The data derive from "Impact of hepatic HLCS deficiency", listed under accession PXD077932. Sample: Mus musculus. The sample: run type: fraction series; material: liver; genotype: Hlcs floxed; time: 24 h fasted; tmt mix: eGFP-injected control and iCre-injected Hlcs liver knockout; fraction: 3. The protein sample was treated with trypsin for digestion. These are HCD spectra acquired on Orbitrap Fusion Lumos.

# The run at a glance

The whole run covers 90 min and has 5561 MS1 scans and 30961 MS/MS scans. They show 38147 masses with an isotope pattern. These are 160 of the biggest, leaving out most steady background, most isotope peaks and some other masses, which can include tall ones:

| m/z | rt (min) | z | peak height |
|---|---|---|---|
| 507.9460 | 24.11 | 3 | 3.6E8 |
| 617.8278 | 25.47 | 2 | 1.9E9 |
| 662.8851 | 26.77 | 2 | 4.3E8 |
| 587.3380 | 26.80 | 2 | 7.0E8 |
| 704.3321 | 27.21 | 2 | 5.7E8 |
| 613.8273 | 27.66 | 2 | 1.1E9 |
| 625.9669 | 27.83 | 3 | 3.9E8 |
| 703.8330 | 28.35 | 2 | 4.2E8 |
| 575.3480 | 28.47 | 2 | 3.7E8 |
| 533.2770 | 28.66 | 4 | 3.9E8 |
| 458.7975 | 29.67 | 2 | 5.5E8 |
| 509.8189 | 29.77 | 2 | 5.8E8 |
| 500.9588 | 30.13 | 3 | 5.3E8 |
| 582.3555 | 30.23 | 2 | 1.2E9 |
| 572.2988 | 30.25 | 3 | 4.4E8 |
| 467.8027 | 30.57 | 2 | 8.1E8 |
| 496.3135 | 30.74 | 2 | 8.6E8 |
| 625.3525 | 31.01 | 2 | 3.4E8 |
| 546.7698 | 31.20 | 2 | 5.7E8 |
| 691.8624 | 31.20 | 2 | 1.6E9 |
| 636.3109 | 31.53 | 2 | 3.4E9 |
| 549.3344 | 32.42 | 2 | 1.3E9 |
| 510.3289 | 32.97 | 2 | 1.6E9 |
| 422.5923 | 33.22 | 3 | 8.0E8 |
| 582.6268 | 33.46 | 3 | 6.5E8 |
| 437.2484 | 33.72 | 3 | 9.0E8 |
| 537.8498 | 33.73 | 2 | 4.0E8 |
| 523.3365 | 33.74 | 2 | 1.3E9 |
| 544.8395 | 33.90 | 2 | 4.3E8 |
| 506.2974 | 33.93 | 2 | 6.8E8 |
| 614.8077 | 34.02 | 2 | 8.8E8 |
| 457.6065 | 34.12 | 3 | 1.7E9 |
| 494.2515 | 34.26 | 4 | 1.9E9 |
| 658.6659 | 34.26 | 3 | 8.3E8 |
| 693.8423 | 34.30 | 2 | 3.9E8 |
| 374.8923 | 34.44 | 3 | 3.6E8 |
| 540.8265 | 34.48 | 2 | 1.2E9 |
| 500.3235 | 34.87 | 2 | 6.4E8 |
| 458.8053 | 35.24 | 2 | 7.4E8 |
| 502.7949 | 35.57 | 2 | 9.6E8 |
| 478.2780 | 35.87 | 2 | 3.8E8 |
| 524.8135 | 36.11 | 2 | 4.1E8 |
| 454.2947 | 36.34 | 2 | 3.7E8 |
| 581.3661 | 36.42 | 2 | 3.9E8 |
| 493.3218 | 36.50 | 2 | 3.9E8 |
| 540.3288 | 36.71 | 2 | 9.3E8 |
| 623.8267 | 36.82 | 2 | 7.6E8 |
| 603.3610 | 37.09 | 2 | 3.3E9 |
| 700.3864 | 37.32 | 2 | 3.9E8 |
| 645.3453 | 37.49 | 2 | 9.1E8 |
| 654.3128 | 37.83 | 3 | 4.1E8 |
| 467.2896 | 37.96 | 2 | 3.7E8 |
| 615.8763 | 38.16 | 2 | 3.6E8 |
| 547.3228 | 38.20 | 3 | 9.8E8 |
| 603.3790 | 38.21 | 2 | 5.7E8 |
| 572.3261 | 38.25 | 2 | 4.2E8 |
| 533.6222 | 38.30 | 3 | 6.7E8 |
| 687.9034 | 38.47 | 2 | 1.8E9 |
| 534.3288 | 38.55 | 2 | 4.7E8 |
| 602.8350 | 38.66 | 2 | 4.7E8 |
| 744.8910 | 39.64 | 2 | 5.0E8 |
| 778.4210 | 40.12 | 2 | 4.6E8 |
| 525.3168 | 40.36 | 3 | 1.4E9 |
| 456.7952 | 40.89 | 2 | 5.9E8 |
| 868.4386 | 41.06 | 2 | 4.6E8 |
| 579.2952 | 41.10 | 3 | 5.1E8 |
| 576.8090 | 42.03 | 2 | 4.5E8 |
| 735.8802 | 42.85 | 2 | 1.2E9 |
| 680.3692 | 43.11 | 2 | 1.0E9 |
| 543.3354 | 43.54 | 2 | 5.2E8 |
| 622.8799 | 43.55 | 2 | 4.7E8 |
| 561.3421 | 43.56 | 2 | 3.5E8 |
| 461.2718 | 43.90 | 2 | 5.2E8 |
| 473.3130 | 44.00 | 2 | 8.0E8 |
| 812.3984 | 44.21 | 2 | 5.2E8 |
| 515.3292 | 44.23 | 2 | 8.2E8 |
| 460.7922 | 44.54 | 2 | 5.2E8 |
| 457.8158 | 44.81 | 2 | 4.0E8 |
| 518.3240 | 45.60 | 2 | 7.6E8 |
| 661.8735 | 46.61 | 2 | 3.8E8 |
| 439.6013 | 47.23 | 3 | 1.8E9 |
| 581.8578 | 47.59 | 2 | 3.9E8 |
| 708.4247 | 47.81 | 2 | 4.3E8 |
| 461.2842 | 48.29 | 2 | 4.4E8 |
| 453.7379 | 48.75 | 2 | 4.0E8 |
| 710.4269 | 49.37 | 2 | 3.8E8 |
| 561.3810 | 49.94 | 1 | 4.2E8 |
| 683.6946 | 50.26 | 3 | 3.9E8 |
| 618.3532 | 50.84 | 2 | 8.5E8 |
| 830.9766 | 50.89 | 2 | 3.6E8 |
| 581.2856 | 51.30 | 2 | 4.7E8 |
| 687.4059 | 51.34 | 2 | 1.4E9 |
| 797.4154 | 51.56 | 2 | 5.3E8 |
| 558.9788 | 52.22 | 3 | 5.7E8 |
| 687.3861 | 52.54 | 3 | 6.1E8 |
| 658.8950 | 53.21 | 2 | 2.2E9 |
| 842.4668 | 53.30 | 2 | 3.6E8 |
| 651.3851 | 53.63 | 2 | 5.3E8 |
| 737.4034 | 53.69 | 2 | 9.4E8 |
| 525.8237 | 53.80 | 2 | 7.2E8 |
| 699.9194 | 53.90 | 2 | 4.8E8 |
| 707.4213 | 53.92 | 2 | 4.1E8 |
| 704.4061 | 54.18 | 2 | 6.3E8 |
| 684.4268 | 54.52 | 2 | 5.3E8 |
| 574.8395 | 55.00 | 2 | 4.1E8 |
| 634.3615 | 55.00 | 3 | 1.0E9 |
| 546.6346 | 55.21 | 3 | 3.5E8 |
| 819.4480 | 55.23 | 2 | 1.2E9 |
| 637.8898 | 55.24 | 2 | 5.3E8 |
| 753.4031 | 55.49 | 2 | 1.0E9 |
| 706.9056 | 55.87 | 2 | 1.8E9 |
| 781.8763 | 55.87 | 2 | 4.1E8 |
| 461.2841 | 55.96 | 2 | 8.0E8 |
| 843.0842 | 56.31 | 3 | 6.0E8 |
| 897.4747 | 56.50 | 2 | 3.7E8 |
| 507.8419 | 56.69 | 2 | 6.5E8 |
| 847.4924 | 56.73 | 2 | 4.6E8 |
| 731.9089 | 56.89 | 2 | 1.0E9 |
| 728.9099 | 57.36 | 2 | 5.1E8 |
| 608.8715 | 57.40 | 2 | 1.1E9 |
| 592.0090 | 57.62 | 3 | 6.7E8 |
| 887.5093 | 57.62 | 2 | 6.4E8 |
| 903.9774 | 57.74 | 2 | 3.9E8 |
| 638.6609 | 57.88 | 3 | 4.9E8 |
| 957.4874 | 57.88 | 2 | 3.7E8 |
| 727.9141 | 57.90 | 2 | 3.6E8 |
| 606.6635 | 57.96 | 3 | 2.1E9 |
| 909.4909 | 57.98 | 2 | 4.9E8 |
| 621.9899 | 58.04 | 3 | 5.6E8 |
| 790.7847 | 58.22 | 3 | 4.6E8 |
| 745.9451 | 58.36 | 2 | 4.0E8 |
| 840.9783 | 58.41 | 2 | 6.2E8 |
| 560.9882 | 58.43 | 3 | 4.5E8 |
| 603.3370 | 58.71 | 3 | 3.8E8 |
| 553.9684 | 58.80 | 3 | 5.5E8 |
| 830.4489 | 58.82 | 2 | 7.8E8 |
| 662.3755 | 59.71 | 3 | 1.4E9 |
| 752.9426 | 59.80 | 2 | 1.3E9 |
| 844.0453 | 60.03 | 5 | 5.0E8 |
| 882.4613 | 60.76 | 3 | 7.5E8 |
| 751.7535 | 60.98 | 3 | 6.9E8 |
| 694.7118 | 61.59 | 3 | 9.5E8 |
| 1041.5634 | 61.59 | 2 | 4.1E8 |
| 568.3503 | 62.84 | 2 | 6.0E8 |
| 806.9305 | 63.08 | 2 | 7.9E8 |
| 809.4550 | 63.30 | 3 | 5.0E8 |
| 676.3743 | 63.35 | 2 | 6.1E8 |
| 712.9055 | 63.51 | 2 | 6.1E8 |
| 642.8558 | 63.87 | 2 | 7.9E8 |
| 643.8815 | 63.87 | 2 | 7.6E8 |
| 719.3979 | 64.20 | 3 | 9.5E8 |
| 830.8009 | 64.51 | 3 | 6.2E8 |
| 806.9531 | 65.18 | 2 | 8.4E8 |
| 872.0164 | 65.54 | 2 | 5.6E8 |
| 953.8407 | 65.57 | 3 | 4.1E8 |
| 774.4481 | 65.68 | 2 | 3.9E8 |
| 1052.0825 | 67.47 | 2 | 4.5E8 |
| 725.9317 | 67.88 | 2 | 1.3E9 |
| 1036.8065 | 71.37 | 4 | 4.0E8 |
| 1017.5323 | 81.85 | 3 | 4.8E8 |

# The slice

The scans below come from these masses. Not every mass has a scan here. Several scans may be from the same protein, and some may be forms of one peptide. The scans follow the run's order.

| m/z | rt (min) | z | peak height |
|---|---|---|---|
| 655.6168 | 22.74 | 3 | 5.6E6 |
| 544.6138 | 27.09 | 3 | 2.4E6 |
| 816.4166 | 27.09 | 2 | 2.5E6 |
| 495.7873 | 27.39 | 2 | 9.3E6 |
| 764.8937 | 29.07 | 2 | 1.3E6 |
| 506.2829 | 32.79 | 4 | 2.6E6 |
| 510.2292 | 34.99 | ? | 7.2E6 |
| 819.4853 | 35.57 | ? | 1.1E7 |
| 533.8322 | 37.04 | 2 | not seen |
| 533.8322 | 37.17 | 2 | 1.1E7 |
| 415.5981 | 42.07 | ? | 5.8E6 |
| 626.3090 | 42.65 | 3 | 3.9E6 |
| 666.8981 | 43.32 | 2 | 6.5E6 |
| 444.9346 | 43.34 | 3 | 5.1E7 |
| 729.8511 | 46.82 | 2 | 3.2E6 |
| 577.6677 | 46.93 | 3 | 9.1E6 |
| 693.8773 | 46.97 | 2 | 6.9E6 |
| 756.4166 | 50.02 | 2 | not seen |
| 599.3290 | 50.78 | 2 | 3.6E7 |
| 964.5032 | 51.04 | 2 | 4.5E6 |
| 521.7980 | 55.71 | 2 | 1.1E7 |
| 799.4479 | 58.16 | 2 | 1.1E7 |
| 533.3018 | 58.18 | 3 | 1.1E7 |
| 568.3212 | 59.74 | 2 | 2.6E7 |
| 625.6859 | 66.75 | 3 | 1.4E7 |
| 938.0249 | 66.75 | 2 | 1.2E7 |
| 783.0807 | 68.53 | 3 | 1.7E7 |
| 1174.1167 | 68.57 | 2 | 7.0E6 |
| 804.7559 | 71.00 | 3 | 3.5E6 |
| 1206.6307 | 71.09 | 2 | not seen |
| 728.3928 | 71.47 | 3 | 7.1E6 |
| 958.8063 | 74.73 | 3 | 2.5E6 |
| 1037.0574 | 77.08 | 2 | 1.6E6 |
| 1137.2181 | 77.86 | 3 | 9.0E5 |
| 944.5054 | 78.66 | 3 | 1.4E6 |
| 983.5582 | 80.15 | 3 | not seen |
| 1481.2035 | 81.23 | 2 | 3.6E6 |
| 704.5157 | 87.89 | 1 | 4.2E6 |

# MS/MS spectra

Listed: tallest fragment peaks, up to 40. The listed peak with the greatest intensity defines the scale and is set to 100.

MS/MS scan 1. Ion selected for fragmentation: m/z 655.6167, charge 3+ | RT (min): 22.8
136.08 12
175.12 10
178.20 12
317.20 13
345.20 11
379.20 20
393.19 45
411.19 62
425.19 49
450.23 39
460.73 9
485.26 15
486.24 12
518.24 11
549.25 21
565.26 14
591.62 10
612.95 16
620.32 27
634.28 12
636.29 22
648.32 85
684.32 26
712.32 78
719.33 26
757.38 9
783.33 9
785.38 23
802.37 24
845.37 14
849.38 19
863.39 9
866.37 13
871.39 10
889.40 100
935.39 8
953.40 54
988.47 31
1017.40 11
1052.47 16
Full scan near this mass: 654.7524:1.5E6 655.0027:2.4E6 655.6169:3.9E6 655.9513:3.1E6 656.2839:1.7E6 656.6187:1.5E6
First choice: (tmt)-DM(ox)GYHVSM(diox)MADSTSR
ID confidence: 55%
Other contenders: (tmt)-DM(ox)GYHVSMM(diox)ADSTSR 35%
Same sequence; the site is what is uncertain.
Matched peaks (first sequence):
imm(Y)	136.08
y1	175.12
a1	317.20
b1	345.20
b5^2	425.19
y4	450.23
b3-CH4SO	485.26
b7^2	518.24
b3	549.25
y5	565.26
precursor-CH4SO^3	634.28
y6	636.29
b4-CH4SO	648.32
a4	684.32
b4	712.32
b5-CH4SO	785.38
b5	849.38
y9	1017.40

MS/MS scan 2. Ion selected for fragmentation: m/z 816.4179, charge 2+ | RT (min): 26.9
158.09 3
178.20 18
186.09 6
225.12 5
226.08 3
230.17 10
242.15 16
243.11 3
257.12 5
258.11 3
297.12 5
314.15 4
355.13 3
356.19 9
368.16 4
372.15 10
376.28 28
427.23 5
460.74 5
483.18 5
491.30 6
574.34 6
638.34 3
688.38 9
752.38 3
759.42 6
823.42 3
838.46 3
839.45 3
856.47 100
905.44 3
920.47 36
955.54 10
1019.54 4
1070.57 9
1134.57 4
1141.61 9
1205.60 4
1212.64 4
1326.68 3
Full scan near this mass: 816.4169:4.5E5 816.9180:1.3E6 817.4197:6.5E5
First choice: LQNAADVPANM(ox)DK(tmt)
ID confidence: 99%
Other contenders: none in contention
Matched peaks:
b2-NH3	225.12
intact tag	230.17
b2	242.15
internal NAA	257.12
internal AAD	258.11
internal QNA	314.15
b3	356.19
internal NAAD	372.15
y1	376.28
b4	427.23
y6^2	460.74
y2	491.30
y3-CH4SO	574.34
y3	638.34
y4-CH4SO	688.38
y4	752.38
y5-CH4SO	759.42
y5	823.42
y6-CH4SO	856.47
y6	920.47
y7-CH4SO	955.54
y7	1019.54
y8-CH4SO	1070.57
y8	1134.57
y9-CH4SO	1141.61
y9	1205.60
y10-CH4SO	1212.64
y11-CH4SO	1326.68

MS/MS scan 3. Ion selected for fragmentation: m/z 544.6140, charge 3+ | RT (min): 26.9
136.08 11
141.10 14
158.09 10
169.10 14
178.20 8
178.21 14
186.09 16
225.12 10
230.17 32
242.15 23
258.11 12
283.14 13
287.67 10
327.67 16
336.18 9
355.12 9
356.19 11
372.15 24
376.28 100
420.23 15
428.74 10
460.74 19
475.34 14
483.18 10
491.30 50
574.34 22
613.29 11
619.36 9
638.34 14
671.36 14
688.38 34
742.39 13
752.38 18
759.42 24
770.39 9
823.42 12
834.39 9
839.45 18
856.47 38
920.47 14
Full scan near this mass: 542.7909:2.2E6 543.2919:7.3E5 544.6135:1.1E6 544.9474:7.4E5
The same neutral mass as scan 2, at another charge and at about the same time. Shared peaks include scan 2's b3, y1, y2, y3, y4, y5, y6 and y6^2.
First choice: LQNAADVPANM(ox)DK(tmt)
ID confidence: 99%
Other contenders: none in contention
Matched peaks:
b2-NH3	225.12
intact tag	230.17
b2	242.15
internal AAD	258.11
internal PAN	283.14
b3	356.19
internal NAAD	372.15
y1	376.28
y6-CH4SO^2	428.74
y6^2	460.74
y2	491.30
y3-CH4SO	574.34
b6	613.29
y3	638.34
y4-CH4SO	688.38
y4	752.38
y5-CH4SO	759.42
y5	823.42
y6-CH4SO	856.47
y6	920.47

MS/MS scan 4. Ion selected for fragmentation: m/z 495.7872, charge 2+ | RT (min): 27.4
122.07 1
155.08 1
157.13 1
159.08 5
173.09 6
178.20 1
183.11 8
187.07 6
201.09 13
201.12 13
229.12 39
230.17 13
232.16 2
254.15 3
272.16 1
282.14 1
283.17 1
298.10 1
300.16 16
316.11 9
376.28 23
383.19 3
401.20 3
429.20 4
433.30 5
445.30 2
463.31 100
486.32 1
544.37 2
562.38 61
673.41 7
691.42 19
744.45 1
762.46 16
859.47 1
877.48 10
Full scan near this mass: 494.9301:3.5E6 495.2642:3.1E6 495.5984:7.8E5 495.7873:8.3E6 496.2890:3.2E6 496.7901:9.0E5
First choice: LDAEVSK(tmt)
ID confidence: 99%
Other contenders: none in contention
Matched peaks:
internal DA-CO	159.08
internal AE-CO	173.09
internal DA	187.07
internal AE	201.09
a2	201.12
b2	229.12
intact tag	230.17
a3	272.16
b3-H2O	282.14
internal DAE-H2O	298.10
b3	300.16
internal DAE	316.11
y1	376.28
a4	401.20
b4	429.20
y2-H2O	445.30
y2	463.31
y3-H2O	544.37
y3	562.38
y4-H2O	673.41
y4	691.42
y5-H2O	744.45
y5	762.46
y6-H2O	859.47
y6	877.48

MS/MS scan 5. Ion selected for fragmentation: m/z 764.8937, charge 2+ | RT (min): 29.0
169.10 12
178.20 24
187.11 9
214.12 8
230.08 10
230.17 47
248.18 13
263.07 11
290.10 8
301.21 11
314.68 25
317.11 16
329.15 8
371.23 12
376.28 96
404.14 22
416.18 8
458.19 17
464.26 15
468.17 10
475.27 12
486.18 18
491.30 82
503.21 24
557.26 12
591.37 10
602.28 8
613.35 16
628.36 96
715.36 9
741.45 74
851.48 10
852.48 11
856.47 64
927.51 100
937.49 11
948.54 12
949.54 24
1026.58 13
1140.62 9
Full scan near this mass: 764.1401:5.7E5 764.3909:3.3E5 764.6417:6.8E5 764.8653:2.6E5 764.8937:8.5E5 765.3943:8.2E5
First choice: unknown

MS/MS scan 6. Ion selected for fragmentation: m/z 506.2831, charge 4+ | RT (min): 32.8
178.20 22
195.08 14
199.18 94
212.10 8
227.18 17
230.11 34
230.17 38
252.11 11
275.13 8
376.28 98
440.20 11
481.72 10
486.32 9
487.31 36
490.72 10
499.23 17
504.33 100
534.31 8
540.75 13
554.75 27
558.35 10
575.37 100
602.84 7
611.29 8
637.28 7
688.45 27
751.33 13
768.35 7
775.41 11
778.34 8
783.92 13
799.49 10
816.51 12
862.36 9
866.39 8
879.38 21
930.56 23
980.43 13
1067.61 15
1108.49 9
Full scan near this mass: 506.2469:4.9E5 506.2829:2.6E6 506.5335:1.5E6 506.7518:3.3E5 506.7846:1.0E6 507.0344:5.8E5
First choice: LITQTFNHHNQLAQK(tmt)
ID confidence: 99%
Other contenders: none in contention
Matched peaks:
a2	199.18
internal TQ-H2O	212.10
b2	227.18
internal TQ	230.11
intact tag	230.17
internal NH	252.11
internal HH	275.13
y1	376.28
y2-H2O	486.32
y2-NH3	487.31
y2	504.33
y7^2	534.31
y3-NH3	558.35
y3	575.37
y8^2	602.84
y4	688.45
y11-NH3^2	775.41
y11^2	783.92
y5-NH3	799.49
y5	816.51
y6	930.56
y7	1067.61

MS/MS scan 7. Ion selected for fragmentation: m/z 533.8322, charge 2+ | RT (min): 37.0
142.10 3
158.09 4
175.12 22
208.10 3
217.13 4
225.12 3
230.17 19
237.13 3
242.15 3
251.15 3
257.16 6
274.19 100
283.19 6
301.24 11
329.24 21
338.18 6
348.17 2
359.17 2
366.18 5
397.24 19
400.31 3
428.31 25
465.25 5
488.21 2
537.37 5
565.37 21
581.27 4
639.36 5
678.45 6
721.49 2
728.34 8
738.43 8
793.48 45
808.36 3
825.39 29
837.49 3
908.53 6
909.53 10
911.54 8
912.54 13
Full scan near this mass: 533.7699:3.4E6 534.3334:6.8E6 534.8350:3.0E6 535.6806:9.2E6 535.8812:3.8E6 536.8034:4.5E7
First choice: (tmt)-VVHLDVR
ID confidence: 99%
Other contenders: none in contention
Matched peaks:
y1-NH3	158.09
y1	175.12
intact tag	230.17
internal VH	237.13
internal HL	251.15
y2-NH3	257.16
y2	274.19
a1	301.24
b1	329.24
internal HLD	366.18
b5^2	397.24
a2	400.31
b2	428.31
internal VHLD	465.25
a3	537.37
b3	565.37
y5	639.36
b4	678.45
y6	738.43
b5	793.48

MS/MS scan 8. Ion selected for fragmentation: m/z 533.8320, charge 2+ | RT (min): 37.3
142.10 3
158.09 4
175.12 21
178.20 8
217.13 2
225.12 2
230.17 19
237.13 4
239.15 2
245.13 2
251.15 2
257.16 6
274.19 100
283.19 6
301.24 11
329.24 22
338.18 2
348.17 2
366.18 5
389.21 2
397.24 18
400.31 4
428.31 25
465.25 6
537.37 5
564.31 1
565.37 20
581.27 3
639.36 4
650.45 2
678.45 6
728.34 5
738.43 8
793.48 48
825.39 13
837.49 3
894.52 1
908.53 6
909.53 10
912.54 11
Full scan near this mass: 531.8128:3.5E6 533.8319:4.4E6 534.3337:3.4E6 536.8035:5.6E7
Same precursor as scan 7 and at about the same time. Recurring here: scan 7's b3, b4, b5, b5^2, y1, y2, y5 and y6.
First choice: (tmt)-VVHLDVR
ID confidence: 99%
Other contenders: none in contention
Matched peaks:
y1-NH3	158.09
y1	175.12
intact tag	230.17
internal VH	237.13
internal HL	251.15
y2-NH3	257.16
y2	274.19
a1	301.24
b1	329.24
internal HLD	366.18
y3	389.21
b5^2	397.24
a2	400.31
b2	428.31
internal VHLD	465.25
a3	537.37
b3	565.37
y5	639.36
a4	650.45
b4	678.45
y6	738.43
b5	793.48

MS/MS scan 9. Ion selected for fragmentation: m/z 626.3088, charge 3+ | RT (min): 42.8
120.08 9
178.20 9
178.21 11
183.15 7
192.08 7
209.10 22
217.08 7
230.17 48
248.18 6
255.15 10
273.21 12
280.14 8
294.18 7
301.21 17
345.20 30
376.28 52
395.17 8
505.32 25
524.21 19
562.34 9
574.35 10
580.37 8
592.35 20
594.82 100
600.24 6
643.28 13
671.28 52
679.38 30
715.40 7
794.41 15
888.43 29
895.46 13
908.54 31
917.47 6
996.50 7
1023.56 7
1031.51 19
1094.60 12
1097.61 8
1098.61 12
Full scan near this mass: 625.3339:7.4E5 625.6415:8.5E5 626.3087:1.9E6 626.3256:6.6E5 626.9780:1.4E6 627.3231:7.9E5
First choice: AHADEFPLTTDSSEK(tmt)
ID confidence: 99%
Other contenders: none in contention
Matched peaks:
imm(F)	120.08
b2	209.10
internal TD	217.08
intact tag	230.17
b3	280.14
y1	376.28
b4	395.17
y2	505.32
b5	524.21
y3	592.35
y9-H2O^2	594.82
b12^2	643.28
b6	671.28
y4	679.38
y5	794.41
y6	895.46
y7	996.50

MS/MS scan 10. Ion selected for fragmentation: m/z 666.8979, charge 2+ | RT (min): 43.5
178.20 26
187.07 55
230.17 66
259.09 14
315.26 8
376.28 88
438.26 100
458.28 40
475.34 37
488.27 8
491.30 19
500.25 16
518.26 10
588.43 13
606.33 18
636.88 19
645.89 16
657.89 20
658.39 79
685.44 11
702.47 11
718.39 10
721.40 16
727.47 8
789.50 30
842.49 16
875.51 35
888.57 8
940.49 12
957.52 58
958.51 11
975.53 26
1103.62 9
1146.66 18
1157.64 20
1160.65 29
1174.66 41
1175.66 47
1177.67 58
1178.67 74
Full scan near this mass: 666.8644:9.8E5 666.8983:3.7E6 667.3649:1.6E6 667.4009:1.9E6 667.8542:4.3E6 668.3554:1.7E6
First choice: (tmt)-LDLRDDK(tmt)
ID confidence: 95%
Other contenders: none in contention
Matched peaks:
intact tag	230.17
a1	315.26
y1	376.28
y5^2	438.26
b2	458.28
y2	491.30
internal DLRD	500.25
y3	606.33
precursor-H2O^2	657.89
precursor-NH3^2	658.39
b4	727.47
b5	842.49
y5	875.51
b6-NH3	940.49
b6	957.52

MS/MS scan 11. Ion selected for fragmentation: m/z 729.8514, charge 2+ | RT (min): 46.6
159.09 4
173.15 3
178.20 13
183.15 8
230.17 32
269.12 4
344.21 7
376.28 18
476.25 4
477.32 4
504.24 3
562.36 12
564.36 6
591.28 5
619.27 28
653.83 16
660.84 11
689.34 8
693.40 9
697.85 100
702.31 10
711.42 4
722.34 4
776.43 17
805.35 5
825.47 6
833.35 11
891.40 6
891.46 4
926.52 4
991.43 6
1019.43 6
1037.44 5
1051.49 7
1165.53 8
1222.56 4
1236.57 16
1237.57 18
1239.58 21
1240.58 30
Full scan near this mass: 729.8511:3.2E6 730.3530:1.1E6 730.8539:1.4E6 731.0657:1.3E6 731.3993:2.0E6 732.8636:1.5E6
First choice: (tmt)-NC(cam)DM(ox)MWK(tmt)
ID confidence: 98%
Other contenders: none in contention
Matched peaks:
imm(W)	159.09
intact tag	230.17
b1	344.21
y1	376.28
a2	476.25
b2	504.24
y2	562.36
a3	591.28
b3	619.27
y3	693.40
precursor-CH4SO^2	697.85
b4-CH4SO	702.31
y4-CH4SO	776.43
b5-CH4SO	833.35
y5-CH4SO	891.46
b6-CH4SO	1019.43
y6-CH4SO	1051.49

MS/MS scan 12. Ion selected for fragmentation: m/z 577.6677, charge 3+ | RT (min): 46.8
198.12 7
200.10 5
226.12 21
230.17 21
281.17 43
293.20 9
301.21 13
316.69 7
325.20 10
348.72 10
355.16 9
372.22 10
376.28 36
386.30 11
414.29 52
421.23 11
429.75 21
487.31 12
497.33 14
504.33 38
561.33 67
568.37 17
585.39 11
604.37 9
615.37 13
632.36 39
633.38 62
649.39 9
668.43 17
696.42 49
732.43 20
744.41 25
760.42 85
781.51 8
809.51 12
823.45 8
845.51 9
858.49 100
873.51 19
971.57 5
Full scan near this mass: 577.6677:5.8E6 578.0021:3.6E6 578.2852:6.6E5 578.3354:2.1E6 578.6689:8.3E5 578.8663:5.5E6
First choice: (tmt)-AIM(ox)AQLPQEQK(tmt)
ID confidence: 99%
Other contenders: none in contention
Matched peaks:
internal PQ-CO	198.12
internal AQ	200.10
internal PQ	226.12
intact tag	230.17
b1	301.21
internal PQE	355.16
y4-H2O^2	372.22
y1	376.28
a2	386.30
b2	414.29
y5-NH3^2	421.23
y5^2	429.75
y2-NH3	487.31
b3-CH4SO	497.33
y2	504.33
b3	561.33
b4-CH4SO	568.37
a4	604.37
y3-H2O	615.37
b4	632.36
y3	633.38
b5-CH4SO	696.42
a5	732.43
y4-NH3	744.41
b5	760.42
b6-CH4SO	809.51
a6	845.51
y5	858.49
b6	873.51
y6	971.57

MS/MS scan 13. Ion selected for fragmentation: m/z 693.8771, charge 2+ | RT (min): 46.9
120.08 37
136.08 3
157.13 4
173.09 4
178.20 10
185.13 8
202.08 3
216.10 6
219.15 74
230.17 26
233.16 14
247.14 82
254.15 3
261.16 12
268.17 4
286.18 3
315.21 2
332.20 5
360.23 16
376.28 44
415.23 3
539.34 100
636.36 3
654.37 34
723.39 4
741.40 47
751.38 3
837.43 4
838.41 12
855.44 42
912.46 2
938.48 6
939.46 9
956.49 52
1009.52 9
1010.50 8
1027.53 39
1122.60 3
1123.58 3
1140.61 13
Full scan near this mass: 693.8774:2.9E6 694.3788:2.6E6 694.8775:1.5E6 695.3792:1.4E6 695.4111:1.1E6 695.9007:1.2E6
First choice: VFLATNSDYK(tmt)
ID confidence: 99%
Other contenders: none in contention
Matched peaks:
imm(F)	120.08
imm(Y)	136.08
internal LA-CO	157.13
internal AT	173.09
internal LA	185.13
internal NS	202.08
internal TN	216.10
a2	219.15
intact tag	230.17
internal FL-CO	233.16
b2	247.14
internal FL	261.16
internal LAT-H2O	268.17
internal LAT	286.18
internal FLA	332.20
b3	360.23
y1	376.28
y2	539.34
y3-H2O	636.36
y3	654.37
y4-H2O	723.39
y4	741.40
y5-H2O	837.43
y5-NH3	838.41
y5	855.44
y6-H2O	938.48
y6-NH3	939.46
y6	956.49
y7-H2O	1009.52
y7-NH3	1010.50
y7	1027.53
y8-H2O	1122.60
y8-NH3	1123.58
y8	1140.61

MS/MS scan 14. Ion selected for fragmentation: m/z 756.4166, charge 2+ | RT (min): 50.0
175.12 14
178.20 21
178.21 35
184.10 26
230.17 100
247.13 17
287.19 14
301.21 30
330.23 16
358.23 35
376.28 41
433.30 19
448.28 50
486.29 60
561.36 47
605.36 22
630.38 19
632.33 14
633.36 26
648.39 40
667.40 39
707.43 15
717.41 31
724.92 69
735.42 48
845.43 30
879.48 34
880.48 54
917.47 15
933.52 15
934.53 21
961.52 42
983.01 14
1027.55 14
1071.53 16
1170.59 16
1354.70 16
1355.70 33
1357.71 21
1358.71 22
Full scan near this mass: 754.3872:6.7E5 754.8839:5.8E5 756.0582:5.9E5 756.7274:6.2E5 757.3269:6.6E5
First choice: (tmt)-GAQFPDAYGK(tmt)
ID confidence: 99%
Other contenders: none in contention
Matched peaks:
intact tag	230.17
b1	287.19
a2	330.23
b2	358.23
y1	376.28
y2	433.30
b3	486.29
a4	605.36
b4	633.36
y4	667.40
b6	845.43
y6	879.48

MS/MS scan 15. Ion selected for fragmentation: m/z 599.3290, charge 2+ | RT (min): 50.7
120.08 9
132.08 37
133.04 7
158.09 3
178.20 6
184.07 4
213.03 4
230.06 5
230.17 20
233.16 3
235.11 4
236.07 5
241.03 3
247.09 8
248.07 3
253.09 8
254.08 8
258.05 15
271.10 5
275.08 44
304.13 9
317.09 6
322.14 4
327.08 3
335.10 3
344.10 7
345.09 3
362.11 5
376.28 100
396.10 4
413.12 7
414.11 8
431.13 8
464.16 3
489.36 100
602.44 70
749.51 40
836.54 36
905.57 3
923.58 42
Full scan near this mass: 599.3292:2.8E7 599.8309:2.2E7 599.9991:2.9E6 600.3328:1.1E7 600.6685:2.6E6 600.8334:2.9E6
First choice: NC(cam)SSFLIK(tmt)
ID confidence: 99%
Other contenders: none in contention
Matched peaks:
imm(F)	120.08
imm(C(cam))	133.04
internal C(cam)S-H2O	230.06
intact tag	230.17
internal SF	235.11
a2	247.09
internal C(cam)S	248.07
b2-NH3	258.05
b2	275.08
internal SSF-H2O	304.13
internal C(cam)SS-H2O	317.09
internal SSF	322.14
internal C(cam)SS	335.10
b3-H2O	344.10
b3-NH3	345.09
b3	362.11
y1	376.28
b4-H2O	431.13
y2	489.36
y3	602.44
y4	749.51
y5	836.54
y6-H2O	905.57
y6	923.58

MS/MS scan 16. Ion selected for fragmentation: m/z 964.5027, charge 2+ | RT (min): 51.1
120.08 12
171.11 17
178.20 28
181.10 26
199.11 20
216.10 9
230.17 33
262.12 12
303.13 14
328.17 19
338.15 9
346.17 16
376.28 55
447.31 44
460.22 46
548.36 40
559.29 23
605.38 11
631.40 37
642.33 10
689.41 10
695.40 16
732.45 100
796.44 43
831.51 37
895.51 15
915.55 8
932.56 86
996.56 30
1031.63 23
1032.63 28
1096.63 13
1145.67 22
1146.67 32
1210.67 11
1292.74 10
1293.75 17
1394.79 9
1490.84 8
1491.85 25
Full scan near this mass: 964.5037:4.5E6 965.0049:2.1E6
First choice: STGGAPTFNVTVTM(ox)TAK(tmt)
ID confidence: 99%
Other contenders: none in contention
Matched peaks:
imm(F)	120.08
internal TGG	216.10
intact tag	230.17
b4	303.13
internal PTF-H2O	328.17
internal PTF	346.17
y1	376.28
y2	447.31
internal PTFN	460.22
y3	548.36
internal PTFNV	559.29
y4-CH4SO	631.40
y4	695.40
y5-CH4SO	732.45
y5	796.44
y6-CH4SO	831.51
y6	895.51
y7-CH4SO	932.56
y7	996.56
y8-CH4SO	1031.63
y8-CH4SO 13C	1032.63
y9-CH4SO	1145.67
y10-CH4SO	1292.74
y12-CH4SO	1490.84

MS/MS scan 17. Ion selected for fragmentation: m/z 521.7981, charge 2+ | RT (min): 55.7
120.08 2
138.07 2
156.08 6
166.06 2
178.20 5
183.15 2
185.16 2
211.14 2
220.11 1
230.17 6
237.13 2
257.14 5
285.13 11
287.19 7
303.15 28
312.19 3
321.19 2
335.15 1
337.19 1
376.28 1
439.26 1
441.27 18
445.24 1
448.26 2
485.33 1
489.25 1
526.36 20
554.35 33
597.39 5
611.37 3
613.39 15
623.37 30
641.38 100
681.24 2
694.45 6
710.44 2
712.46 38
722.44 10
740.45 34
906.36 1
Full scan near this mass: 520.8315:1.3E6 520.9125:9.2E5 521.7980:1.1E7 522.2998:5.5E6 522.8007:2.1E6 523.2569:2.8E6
First choice: (tmt)-GPGISVHF
ID confidence: 99%
Other contenders: none in contention
Matched peaks:
imm(F)	120.08
intact tag	230.17
internal VH	237.13
y2-H2O	285.13
b1	287.19
y2	303.15
b7^2	439.26
b3	441.27
y4	489.25
a4	526.36
b4	554.35
a5	613.39
b5-H2O	623.37
b5	641.38
a6	712.46
b6-H2O	722.44
b6	740.45

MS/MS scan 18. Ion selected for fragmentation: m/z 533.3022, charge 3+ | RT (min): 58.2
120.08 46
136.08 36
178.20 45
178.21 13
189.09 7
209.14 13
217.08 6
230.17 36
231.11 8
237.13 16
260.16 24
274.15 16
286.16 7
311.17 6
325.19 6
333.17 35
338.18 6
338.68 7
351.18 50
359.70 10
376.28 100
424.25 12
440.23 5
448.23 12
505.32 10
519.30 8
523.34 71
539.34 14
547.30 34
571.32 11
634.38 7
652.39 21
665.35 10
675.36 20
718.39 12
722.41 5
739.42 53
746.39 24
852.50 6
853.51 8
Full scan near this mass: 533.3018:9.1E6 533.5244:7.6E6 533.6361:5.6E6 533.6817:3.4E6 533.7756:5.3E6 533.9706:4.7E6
First choice: HVNPVQALSEFK(tmt)
ID confidence: 99%
Other contenders: none in contention
Matched peaks:
imm(F)	120.08
internal SE-CO	189.09
a2	209.14
internal SE	217.08
intact tag	230.17
b2	237.13
b5^2	274.15
internal VNP	311.17
internal PVQ	325.19
b3-H2O	333.17
b6^2	338.18
b3	351.18
y1	376.28
b4	448.23
a5	519.30
y2	523.34
b5	547.30
y3-H2O	634.38
y3	652.39
b6	675.36
y11-NH3^2	722.41
y4	739.42
b7	746.39
y5	852.50

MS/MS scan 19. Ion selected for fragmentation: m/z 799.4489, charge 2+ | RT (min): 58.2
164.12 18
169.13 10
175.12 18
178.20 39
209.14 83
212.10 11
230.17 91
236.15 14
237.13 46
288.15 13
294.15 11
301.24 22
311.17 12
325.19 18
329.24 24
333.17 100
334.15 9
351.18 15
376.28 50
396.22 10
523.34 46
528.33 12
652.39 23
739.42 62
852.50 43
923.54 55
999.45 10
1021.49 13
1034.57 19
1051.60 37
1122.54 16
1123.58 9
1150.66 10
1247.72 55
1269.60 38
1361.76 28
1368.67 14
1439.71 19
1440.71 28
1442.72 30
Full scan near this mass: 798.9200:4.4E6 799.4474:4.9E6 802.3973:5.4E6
Same neutral mass as scan 18, at another charge and at about the same time. The peaks in common include that scan's b2, b3, y1, y2, y3, y4 and y5.
First choice: HVNPVQALSEFK(tmt)
ID confidence: 99%
Other contenders: none in contention
Matched peaks:
a2	209.14
internal NP	212.10
intact tag	230.17
b2	237.13
internal VNP	311.17
internal PVQ	325.19
b3-H2O	333.17
b3-NH3	334.15
b3	351.18
y1	376.28
internal PVQA	396.22
y2	523.34
y3	652.39
y4	739.42
y5	852.50
y6	923.54
y7-NH3	1034.57
y7	1051.60
y8	1150.66
y9	1247.72
y10	1361.76

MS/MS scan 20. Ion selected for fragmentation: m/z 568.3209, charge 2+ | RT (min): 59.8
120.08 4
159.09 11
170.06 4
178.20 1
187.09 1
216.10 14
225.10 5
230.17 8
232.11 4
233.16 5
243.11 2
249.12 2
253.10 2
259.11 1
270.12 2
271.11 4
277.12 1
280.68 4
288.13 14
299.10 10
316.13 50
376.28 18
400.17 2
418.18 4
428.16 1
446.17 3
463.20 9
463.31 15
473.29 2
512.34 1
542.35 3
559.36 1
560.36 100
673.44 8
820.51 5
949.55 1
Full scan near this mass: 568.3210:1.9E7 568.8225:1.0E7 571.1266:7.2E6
First choice: WEFIPSK(tmt)
ID confidence: 99%
Other contenders: none in contention
Matched peaks:
imm(F)	120.08
imm(W)	159.09
intact tag	230.17
internal EF-CO	249.12
internal EF-H2O	259.11
internal EF	277.12
a2	288.13
b2	316.13
y1	376.28
b3	463.20
y2	463.31
y3-H2O	542.35
y3	560.36
y4	673.44
y5	820.51
y6	949.55

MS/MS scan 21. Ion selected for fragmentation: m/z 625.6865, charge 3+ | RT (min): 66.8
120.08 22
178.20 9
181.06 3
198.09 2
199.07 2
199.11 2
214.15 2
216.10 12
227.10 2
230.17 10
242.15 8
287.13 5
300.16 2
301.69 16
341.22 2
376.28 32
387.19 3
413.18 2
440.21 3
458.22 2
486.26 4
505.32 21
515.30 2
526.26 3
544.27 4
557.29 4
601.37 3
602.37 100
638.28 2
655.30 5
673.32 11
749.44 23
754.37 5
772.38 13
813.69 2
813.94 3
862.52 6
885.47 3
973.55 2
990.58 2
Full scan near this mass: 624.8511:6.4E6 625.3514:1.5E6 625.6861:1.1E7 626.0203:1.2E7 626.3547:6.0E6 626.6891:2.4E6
First choice: SQASGIEVIQLFPEK(tmt)
ID confidence: 99%
Other contenders: none in contention
Matched peaks:
imm(F)	120.08
b2-H2O	198.09
b2-NH3	199.07
internal PE-CO	199.11
internal IQ-CO	214.15
b2	216.10
internal PE	227.10
intact tag	230.17
internal IQ	242.15
b3	287.13
internal GIE	300.16
y3^2	301.69
internal VIQ	341.22
y1	376.28
internal SGIE	387.19
b5-H2O	413.18
y2	505.32
b6-H2O	526.26
b6	544.27
y3	602.37
b7-H2O	655.30
b7	673.32
y4	749.44
b8-H2O	754.37
b8	772.38
y5	862.52
b9	885.47
y6-NH3	973.55
y6	990.58

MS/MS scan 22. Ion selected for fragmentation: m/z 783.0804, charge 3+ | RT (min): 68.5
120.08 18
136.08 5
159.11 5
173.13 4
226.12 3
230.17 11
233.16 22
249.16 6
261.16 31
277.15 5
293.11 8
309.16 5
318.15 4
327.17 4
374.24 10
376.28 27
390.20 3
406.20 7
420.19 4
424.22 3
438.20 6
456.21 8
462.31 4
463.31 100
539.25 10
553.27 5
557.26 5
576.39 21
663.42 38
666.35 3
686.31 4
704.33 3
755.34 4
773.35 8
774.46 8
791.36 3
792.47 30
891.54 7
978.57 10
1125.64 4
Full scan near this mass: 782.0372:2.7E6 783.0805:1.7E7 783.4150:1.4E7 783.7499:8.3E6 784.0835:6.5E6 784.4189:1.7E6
First choice: LFLYEPAGTETFSVESISK(tmt)
ID confidence: 99%
Other contenders: none in contention
Matched peaks:
imm(F)	120.08
imm(Y)	136.08
internal PAG	226.12
intact tag	230.17
a2	233.16
internal LY-CO	249.16
b2	261.16
internal LY	277.15
internal YE	293.11
internal PAGT	327.17
b3	374.24
y1	376.28
internal LYE	406.20
internal FLY	424.22
internal PAGTE	456.21
y2	463.31
internal FLYE	553.27
internal PAGTET	557.26
y3	576.39
y4	663.42
b5	666.35
y5-H2O	774.46
y5	792.47
y6	891.54
y7	978.57
y8	1125.64

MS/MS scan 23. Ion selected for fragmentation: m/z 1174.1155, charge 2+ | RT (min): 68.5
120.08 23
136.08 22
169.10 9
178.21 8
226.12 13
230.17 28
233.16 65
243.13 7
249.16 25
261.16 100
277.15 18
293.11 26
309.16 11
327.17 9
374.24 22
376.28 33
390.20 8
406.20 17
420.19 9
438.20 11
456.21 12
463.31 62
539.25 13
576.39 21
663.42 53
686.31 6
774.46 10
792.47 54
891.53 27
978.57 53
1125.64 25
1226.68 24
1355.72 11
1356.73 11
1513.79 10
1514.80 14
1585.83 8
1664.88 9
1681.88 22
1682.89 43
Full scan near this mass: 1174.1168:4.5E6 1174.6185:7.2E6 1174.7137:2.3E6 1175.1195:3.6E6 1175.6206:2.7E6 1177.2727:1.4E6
Same neutral mass as scan 22, at another charge and at about the same time. The peaks in common include that scan's y1, y2, y3, y4, y5, y6, y7 and y8.
First choice: LFLYEPAGTETFSVESISK(tmt)
ID confidence: 99%
Other contenders: none in contention
Matched peaks:
imm(F)	120.08
imm(Y)	136.08
internal PA	169.10
internal PAG	226.12
intact tag	230.17
a2	233.16
internal LY-CO	249.16
b2	261.16
internal LY	277.15
internal YE	293.11
internal PAGT	327.17
b3	374.24
y1	376.28
internal LYE	406.20
internal PAGTE	456.21
y2	463.31
y3	576.39
y4	663.42
y5-H2O	774.46
y5	792.47
y6	891.53
y7	978.57
y8	1125.64
y9	1226.68
y10	1355.72
y10 13C	1356.73
y12	1513.79
y12 13C	1514.80
y14	1681.88
y14 13C	1682.89

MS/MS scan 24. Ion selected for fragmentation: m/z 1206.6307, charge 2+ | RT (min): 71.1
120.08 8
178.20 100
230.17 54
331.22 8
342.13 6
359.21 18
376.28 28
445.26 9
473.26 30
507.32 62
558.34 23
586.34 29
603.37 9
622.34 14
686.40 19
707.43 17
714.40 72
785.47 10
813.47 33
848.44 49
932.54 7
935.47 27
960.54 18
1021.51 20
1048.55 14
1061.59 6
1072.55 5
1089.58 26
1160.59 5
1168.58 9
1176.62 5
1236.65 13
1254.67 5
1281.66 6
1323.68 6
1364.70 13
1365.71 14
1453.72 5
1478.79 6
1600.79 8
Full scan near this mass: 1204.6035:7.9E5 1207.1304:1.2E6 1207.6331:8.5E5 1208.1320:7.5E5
First choice: (tmt)-ENLQVFEFQLSPEDMK(tmt)
ID confidence: 99%
Other contenders: none in contention
Matched peaks:
imm(F)	120.08
intact tag	230.17
a1	331.22
internal PED	342.13
b1	359.21
y1	376.28
a2	445.26
b2	473.26
y2	507.32
a3	558.34
b3	586.34
y3	622.34
a4	686.40
b4	714.40
a5	785.47
b5	813.47
y5	848.44
a6	932.54
y6	935.47
b6	960.54
y7	1048.55
a7	1061.59
b7-NH3	1072.55
b7	1089.58
y8	1176.62
b8	1236.65
y9	1323.68
b9	1364.70
b9 13C	1365.71

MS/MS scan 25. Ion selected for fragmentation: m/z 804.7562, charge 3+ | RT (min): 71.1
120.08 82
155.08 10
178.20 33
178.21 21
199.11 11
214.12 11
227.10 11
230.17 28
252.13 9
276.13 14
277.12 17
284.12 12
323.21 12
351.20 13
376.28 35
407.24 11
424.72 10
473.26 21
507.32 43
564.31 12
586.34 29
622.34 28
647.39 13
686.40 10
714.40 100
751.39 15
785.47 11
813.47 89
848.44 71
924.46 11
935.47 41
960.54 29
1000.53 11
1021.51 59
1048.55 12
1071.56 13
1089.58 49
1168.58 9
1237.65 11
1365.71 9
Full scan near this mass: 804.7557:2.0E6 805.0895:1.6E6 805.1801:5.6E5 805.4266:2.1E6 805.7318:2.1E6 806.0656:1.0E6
The same neutral mass as scan 24, at another charge and at about the same time. Shared peaks include scan 24's b6, b7, y1, y2, y3, y5, y6 and y7.
First choice: (tmt)-ENLQVFEFQLSPEDMK(tmt)
ID confidence: 99%
Other contenders: none in contention
Matched peaks:
imm(F)	120.08
internal PE-CO	199.11
internal PE	227.10
intact tag	230.17
internal FQ	276.13
internal FE	277.12
y1	376.28
y5^2	424.72
b2	473.26
y2	507.32
b3	586.34
y3	622.34
a4	686.40
b4	714.40
y4	751.39
a5	785.47
b5	813.47
y5	848.44
y6	935.47
b6	960.54
y7	1048.55
b7-H2O	1071.56
b7	1089.58

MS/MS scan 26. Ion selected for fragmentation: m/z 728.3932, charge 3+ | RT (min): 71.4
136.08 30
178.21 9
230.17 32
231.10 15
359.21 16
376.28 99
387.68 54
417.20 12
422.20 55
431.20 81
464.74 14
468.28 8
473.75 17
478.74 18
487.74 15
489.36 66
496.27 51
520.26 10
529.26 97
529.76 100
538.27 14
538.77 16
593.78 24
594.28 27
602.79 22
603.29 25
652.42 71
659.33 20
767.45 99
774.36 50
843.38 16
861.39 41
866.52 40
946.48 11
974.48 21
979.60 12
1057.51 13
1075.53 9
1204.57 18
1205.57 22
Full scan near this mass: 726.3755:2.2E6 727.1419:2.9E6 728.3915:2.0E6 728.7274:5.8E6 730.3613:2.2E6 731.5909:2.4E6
First choice: (tmt)-EHYDSLTELVDYLK(tmt)
ID confidence: 99%
Other contenders: none in contention
Matched peaks:
imm(Y)	136.08
intact tag	230.17
internal TE	231.10
b1	359.21
y1	376.28
b4^2	387.68
b5-H2O^2	422.20
b5^2	431.20
a2	468.28
b6-H2O^2	478.74
b6^2	487.74
y2	489.36
b2	496.27
b7-H2O^2	529.26
b7-H2O^2 13C	529.76
b7^2	538.27
b7^2 13C	538.77
b8-H2O^2	593.78
b8-H2O^2 13C	594.28
b8^2	602.79
b8^2 13C	603.29
y3	652.42
b3	659.33
y4	767.45
b4	774.36
b5-H2O	843.38
b5	861.39
y5	866.52
a6	946.48
b6	974.48
y6	979.60
b7-H2O	1057.51
b7	1075.53
b8	1204.57
b8 13C	1205.57

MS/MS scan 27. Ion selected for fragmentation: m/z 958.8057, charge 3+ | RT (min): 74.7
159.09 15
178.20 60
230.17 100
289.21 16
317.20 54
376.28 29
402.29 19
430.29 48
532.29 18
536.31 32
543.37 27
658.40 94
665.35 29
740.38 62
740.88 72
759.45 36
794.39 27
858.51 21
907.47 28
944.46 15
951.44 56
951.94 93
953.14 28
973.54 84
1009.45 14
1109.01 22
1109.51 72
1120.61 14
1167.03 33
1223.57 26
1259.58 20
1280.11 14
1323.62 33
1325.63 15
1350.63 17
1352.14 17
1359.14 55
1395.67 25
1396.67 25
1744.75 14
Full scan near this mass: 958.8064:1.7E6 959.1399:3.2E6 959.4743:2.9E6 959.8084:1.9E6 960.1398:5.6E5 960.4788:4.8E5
First choice: (tmt)-SLLDTVDFC(cam)DTWERLEEC(cam)K(tmt)
ID confidence: 99%
Other contenders: none in contention
Matched peaks:
imm(W)	159.09
intact tag	230.17
a1	289.21
b1	317.20
y1	376.28
a2	402.29
b2	430.29
y6^2	532.29
y2	536.31
b3	543.37
b4	658.40
y3	665.35
y9^2	740.38
y9^2 13C	740.88
b5	759.45
y4	794.39
b6	858.51
y5	907.47
y12^2	951.44
y12^2 13C	951.94
precursor-NH3^3	953.14
b7	973.54
y15^2	1109.01
b8	1120.61
b10	1395.67
b10 13C	1396.67

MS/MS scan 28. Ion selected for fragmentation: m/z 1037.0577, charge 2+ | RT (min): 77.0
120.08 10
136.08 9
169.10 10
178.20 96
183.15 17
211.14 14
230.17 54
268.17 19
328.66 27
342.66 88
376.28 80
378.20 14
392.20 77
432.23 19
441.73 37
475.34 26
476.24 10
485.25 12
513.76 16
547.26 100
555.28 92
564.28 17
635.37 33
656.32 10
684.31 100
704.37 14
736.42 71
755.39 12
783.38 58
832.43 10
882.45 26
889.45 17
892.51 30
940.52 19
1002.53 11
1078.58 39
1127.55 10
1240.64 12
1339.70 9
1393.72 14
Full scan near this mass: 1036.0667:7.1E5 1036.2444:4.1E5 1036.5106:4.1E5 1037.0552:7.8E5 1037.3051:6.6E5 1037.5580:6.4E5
First choice: no confident match

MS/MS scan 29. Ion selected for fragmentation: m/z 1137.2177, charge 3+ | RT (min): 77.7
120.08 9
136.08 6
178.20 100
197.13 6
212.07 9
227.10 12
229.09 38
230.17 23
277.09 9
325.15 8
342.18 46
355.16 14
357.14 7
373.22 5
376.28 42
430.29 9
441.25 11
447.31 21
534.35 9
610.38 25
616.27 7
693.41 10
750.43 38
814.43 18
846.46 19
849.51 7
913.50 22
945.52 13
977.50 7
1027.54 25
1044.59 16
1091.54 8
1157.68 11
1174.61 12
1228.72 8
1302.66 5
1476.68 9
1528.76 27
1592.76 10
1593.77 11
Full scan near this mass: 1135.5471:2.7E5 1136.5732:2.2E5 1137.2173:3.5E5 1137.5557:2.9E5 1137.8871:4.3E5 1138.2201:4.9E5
First choice: (tmt)-TVPFGDVVLATQ(deam)DTC(cam)VGSEIC(cam)EELWTPR
ID confidence: 70%
Other contenders: (tmt)-TVPFGDVVLATQDTC(cam)VGSEIC(cam)EELWTPR selected as M+1 20%
A deamidated peptide is hard to tell from a heavier isotope of the unmodified one.
Matched peaks (first sequence):
imm(F)	120.08
intact tag	230.17
y3	373.22
b2	430.29
b6	846.46
b7	945.52
b8	1044.59
b9	1157.68
b10	1228.72
y12	1476.68

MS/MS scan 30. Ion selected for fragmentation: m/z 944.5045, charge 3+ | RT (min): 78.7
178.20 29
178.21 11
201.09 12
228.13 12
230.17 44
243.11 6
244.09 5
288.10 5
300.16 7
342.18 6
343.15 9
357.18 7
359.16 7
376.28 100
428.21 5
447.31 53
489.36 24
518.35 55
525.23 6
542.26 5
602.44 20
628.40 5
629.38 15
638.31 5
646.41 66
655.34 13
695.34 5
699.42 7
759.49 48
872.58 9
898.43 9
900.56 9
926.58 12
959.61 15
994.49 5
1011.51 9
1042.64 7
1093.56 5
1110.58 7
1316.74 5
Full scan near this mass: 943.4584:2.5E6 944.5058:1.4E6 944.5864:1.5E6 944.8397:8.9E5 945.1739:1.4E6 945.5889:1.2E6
First choice: AEVQNLGGELVVSGVDSAM(ox)SLIQAAK(tmt)
ID confidence: 99%
Other contenders: none in contention
Matched peaks:
b2	201.09
internal VQ	228.13
intact tag	230.17
internal QN	243.11
internal GGE	244.09
b3	300.16
internal VQN	342.18
internal EVQ	357.18
internal SGVD	359.16
y1	376.28
b4	428.21
y2	447.31
y3	518.35
b5-NH3	525.23
b5	542.26
y4-H2O	628.40
y4-NH3	629.38
b6-NH3	638.31
y4	646.41
b6	655.34
b7-NH3	695.34
y5	759.49
y6	872.58
b9	898.43
y7	959.61
b10-NH3	994.49
b10	1011.51
y8-CH4SO	1042.64
b11-NH3	1093.56
b11	1110.58

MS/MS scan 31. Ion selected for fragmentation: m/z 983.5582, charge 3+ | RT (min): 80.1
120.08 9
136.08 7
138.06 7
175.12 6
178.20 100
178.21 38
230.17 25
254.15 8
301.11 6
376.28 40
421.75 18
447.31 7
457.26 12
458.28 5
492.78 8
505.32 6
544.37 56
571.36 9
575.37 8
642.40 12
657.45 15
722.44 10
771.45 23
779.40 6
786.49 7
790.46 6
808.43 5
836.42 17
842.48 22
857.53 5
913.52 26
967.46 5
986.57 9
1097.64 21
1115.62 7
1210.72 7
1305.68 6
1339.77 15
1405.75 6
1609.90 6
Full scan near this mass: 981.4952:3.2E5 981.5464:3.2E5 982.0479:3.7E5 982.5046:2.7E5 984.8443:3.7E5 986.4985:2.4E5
First choice: (tmt)-EVLAEAAAILEPVGLQEEAELPAK(tmt)
ID confidence: 99%
Other contenders: none in contention
Matched peaks:
intact tag	230.17
internal PVG	254.15
y1	376.28
y2	447.31
b2	458.28
y3	544.37
b3	571.36
b4	642.40
y4	657.45
b5	771.45
y5	786.49
b6	842.48
y6	857.53
b7	913.52
y7	986.57
b9	1097.64
y8	1115.62
b10	1210.72
b11	1339.77
y13	1609.90

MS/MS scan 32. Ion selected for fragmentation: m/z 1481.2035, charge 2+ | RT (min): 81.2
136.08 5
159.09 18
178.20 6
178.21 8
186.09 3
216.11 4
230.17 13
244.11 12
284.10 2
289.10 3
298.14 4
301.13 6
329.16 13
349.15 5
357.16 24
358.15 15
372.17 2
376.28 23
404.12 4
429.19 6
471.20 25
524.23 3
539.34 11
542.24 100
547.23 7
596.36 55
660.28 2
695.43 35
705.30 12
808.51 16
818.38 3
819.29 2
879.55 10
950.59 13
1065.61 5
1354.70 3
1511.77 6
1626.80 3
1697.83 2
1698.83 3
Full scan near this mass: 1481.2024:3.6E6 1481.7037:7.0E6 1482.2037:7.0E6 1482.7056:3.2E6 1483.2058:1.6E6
First choice: (ac)-AGWNAYIDSLMADGTC(cam)QDAAIVGYK(tmt)
ID confidence: 99%
Other contenders: none in contention
Matched peaks:
imm(Y)	136.08
imm(W)	159.09
internal NA	186.09
internal GW-CO	216.11
intact tag	230.17
internal GW	244.11
internal C(cam)Q	289.10
internal WN	301.13
a3	329.16
internal NAY	349.15
b3	357.16
internal GWN	358.15
internal WNA	372.17
y1	376.28
internal C(cam)QD	404.12
internal GWNA	429.19
b4	471.20
b5-H2O	524.23
y2	539.34
b5	542.24
y3	596.36
y4	695.43
b6	705.30
y5	808.51
b7	818.38
y6	879.55
y7	950.59
y8	1065.61
y12	1511.77
y13	1626.80
y14	1697.83
y14 13C	1698.83

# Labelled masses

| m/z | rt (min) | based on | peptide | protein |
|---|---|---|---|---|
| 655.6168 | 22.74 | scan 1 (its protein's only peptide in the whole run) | (tmt)-DM(ox)GYHVSM(diox)MADSTSR (site uncertain) | Atp6v1a (rests on one peptide) |
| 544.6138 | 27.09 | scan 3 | LQNAADVPANM(ox)DK(tmt) | Nt5c2 |
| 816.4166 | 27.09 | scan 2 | LQNAADVPANM(ox)DK(tmt) | Nt5c2 |
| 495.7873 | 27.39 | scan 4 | LDAEVSK(tmt) | Ctnna1 |
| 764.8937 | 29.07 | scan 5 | unlabelled | - |
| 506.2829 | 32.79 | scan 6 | LITQTFNHHNQLAQK(tmt) | Nudc |
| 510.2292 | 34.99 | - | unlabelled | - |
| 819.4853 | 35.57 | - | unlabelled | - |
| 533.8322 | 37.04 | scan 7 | (tmt)-VVHLDVR | Aifm1 |
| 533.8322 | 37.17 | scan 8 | (tmt)-VVHLDVR | Aifm1 |
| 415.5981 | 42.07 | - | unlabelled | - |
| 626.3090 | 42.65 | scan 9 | AHADEFPLTTDSSEK(tmt) | Steap4 |
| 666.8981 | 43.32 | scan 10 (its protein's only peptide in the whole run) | (tmt)-LDLRDDK(tmt) | Rac2 (or a close relative) (rests on one peptide) |
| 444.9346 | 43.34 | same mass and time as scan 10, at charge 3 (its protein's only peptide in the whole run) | (tmt)-LDLRDDK(tmt) | Rac2 (or a close relative) (rests on one peptide) |
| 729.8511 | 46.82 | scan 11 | (tmt)-NC(cam)DM(ox)MWK(tmt) | Qdpr |
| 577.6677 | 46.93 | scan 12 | (tmt)-AIM(ox)AQLPQEQK(tmt) | Ctnna1 |
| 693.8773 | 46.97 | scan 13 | VFLATNSDYK(tmt) | Nt5c2 |
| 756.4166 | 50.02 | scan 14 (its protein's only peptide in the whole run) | (tmt)-GAQFPDAYGK(tmt) | Tmem256 (rests on one peptide) |
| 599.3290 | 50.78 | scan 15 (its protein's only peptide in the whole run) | NC(cam)SSFLIK(tmt) | Rpl28 (rests on one peptide) |
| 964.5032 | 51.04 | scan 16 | STGGAPTFNVTVTM(ox)TAK(tmt) | Pfn1 |
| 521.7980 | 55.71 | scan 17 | (tmt)-GPGISVHF | Cyp7b1 |
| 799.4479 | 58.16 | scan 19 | HVNPVQALSEFK(tmt) | Ctnna1 |
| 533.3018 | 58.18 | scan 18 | HVNPVQALSEFK(tmt) | Ctnna1 |
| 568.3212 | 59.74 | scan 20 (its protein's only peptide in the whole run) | WEFIPSK(tmt) | Atp6v1a (rests on one peptide) |
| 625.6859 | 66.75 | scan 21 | SQASGIEVIQLFPEK(tmt) | Aifm1 |
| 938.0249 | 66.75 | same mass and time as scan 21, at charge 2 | SQASGIEVIQLFPEK(tmt) | Aifm1 |
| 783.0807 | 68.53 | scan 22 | LFLYEPAGTETFSVESISK(tmt) | Acy3 |
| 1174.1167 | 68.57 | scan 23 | LFLYEPAGTETFSVESISK(tmt) | Acy3 |
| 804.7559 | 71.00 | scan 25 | (tmt)-ENLQVFEFQLSPEDMK(tmt) | a variant or close relative of Akr1c13 |
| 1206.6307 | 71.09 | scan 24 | (tmt)-ENLQVFEFQLSPEDMK(tmt) | a variant or close relative of Akr1c13 |
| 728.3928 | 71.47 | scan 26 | (tmt)-EHYDSLTELVDYLK(tmt) | Steap4 |
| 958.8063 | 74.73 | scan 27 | (tmt)-SLLDTVDFC(cam)DTWERLEEC(cam)K(tmt) | Akr1c13 |
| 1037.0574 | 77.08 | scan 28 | unlabelled | - |
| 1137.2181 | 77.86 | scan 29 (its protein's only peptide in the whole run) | (tmt)-TVPFGDVVLATQ(deam)DTC(cam)VGSEIC(cam)EELWTPR (uncertain) | Nadsyn1 (rests on one peptide) |
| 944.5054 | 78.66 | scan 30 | AEVQNLGGELVVSGVDSAM(ox)SLIQAAK(tmt) | Ctnna1 |
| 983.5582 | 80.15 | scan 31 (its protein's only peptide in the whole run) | (tmt)-EVLAEAAAILEPVGLQEEAELPAK(tmt) | Zwint (rests on one peptide) |
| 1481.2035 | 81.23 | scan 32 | (ac)-AGWNAYIDSLMADGTC(cam)QDAAIVGYK(tmt) | Pfn1 |
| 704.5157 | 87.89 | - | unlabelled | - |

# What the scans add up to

- Scans 1 and 20: 2 peptides of V-type proton ATPase catalytic subunit A (Atp6v1a, P50516). These scans cover residues 133-139 and 339-353 of its 617 residues.
- Scans 2, 3 and 13: 2 peptides of Cytosolic purine 5'-nucleotidase (Nt5c2, Q3V1L4). These scans cover residues 9-21 and 245-254 of its 560 residues.
- Scans 4, 12, 18, 19 and 30: 4 peptides of Catenin alpha-1 (Ctnna1, P26231). These scans cover residues 671-681, 698-704, 798-823 and 890-901 of its 906 residues.
- Scans 7, 8 and 21: 2 peptides of Apoptosis-inducing factor 1, mitochondrial (Aifm1, Q9Z0X1). These scans cover residues 232-238 and 322-336 of its 612 residues.
- Scans 9 and 26: 2 peptides of Metalloreductase STEAP4 (Steap4, Q923B6). These scans cover residues 4-18 and 84-97 of its 470 residues.
- Scans 16 and 32: 2 peptides of Profilin-1 (Pfn1, P62962). These scans cover residues 2-26 and 92-108 of its 140 residues.
- Scans 24, 25 and 27: 2 peptides of Aldo-keto reductase family 1 member C13 (Akr1c13, Q8VC28) or of its close relatives.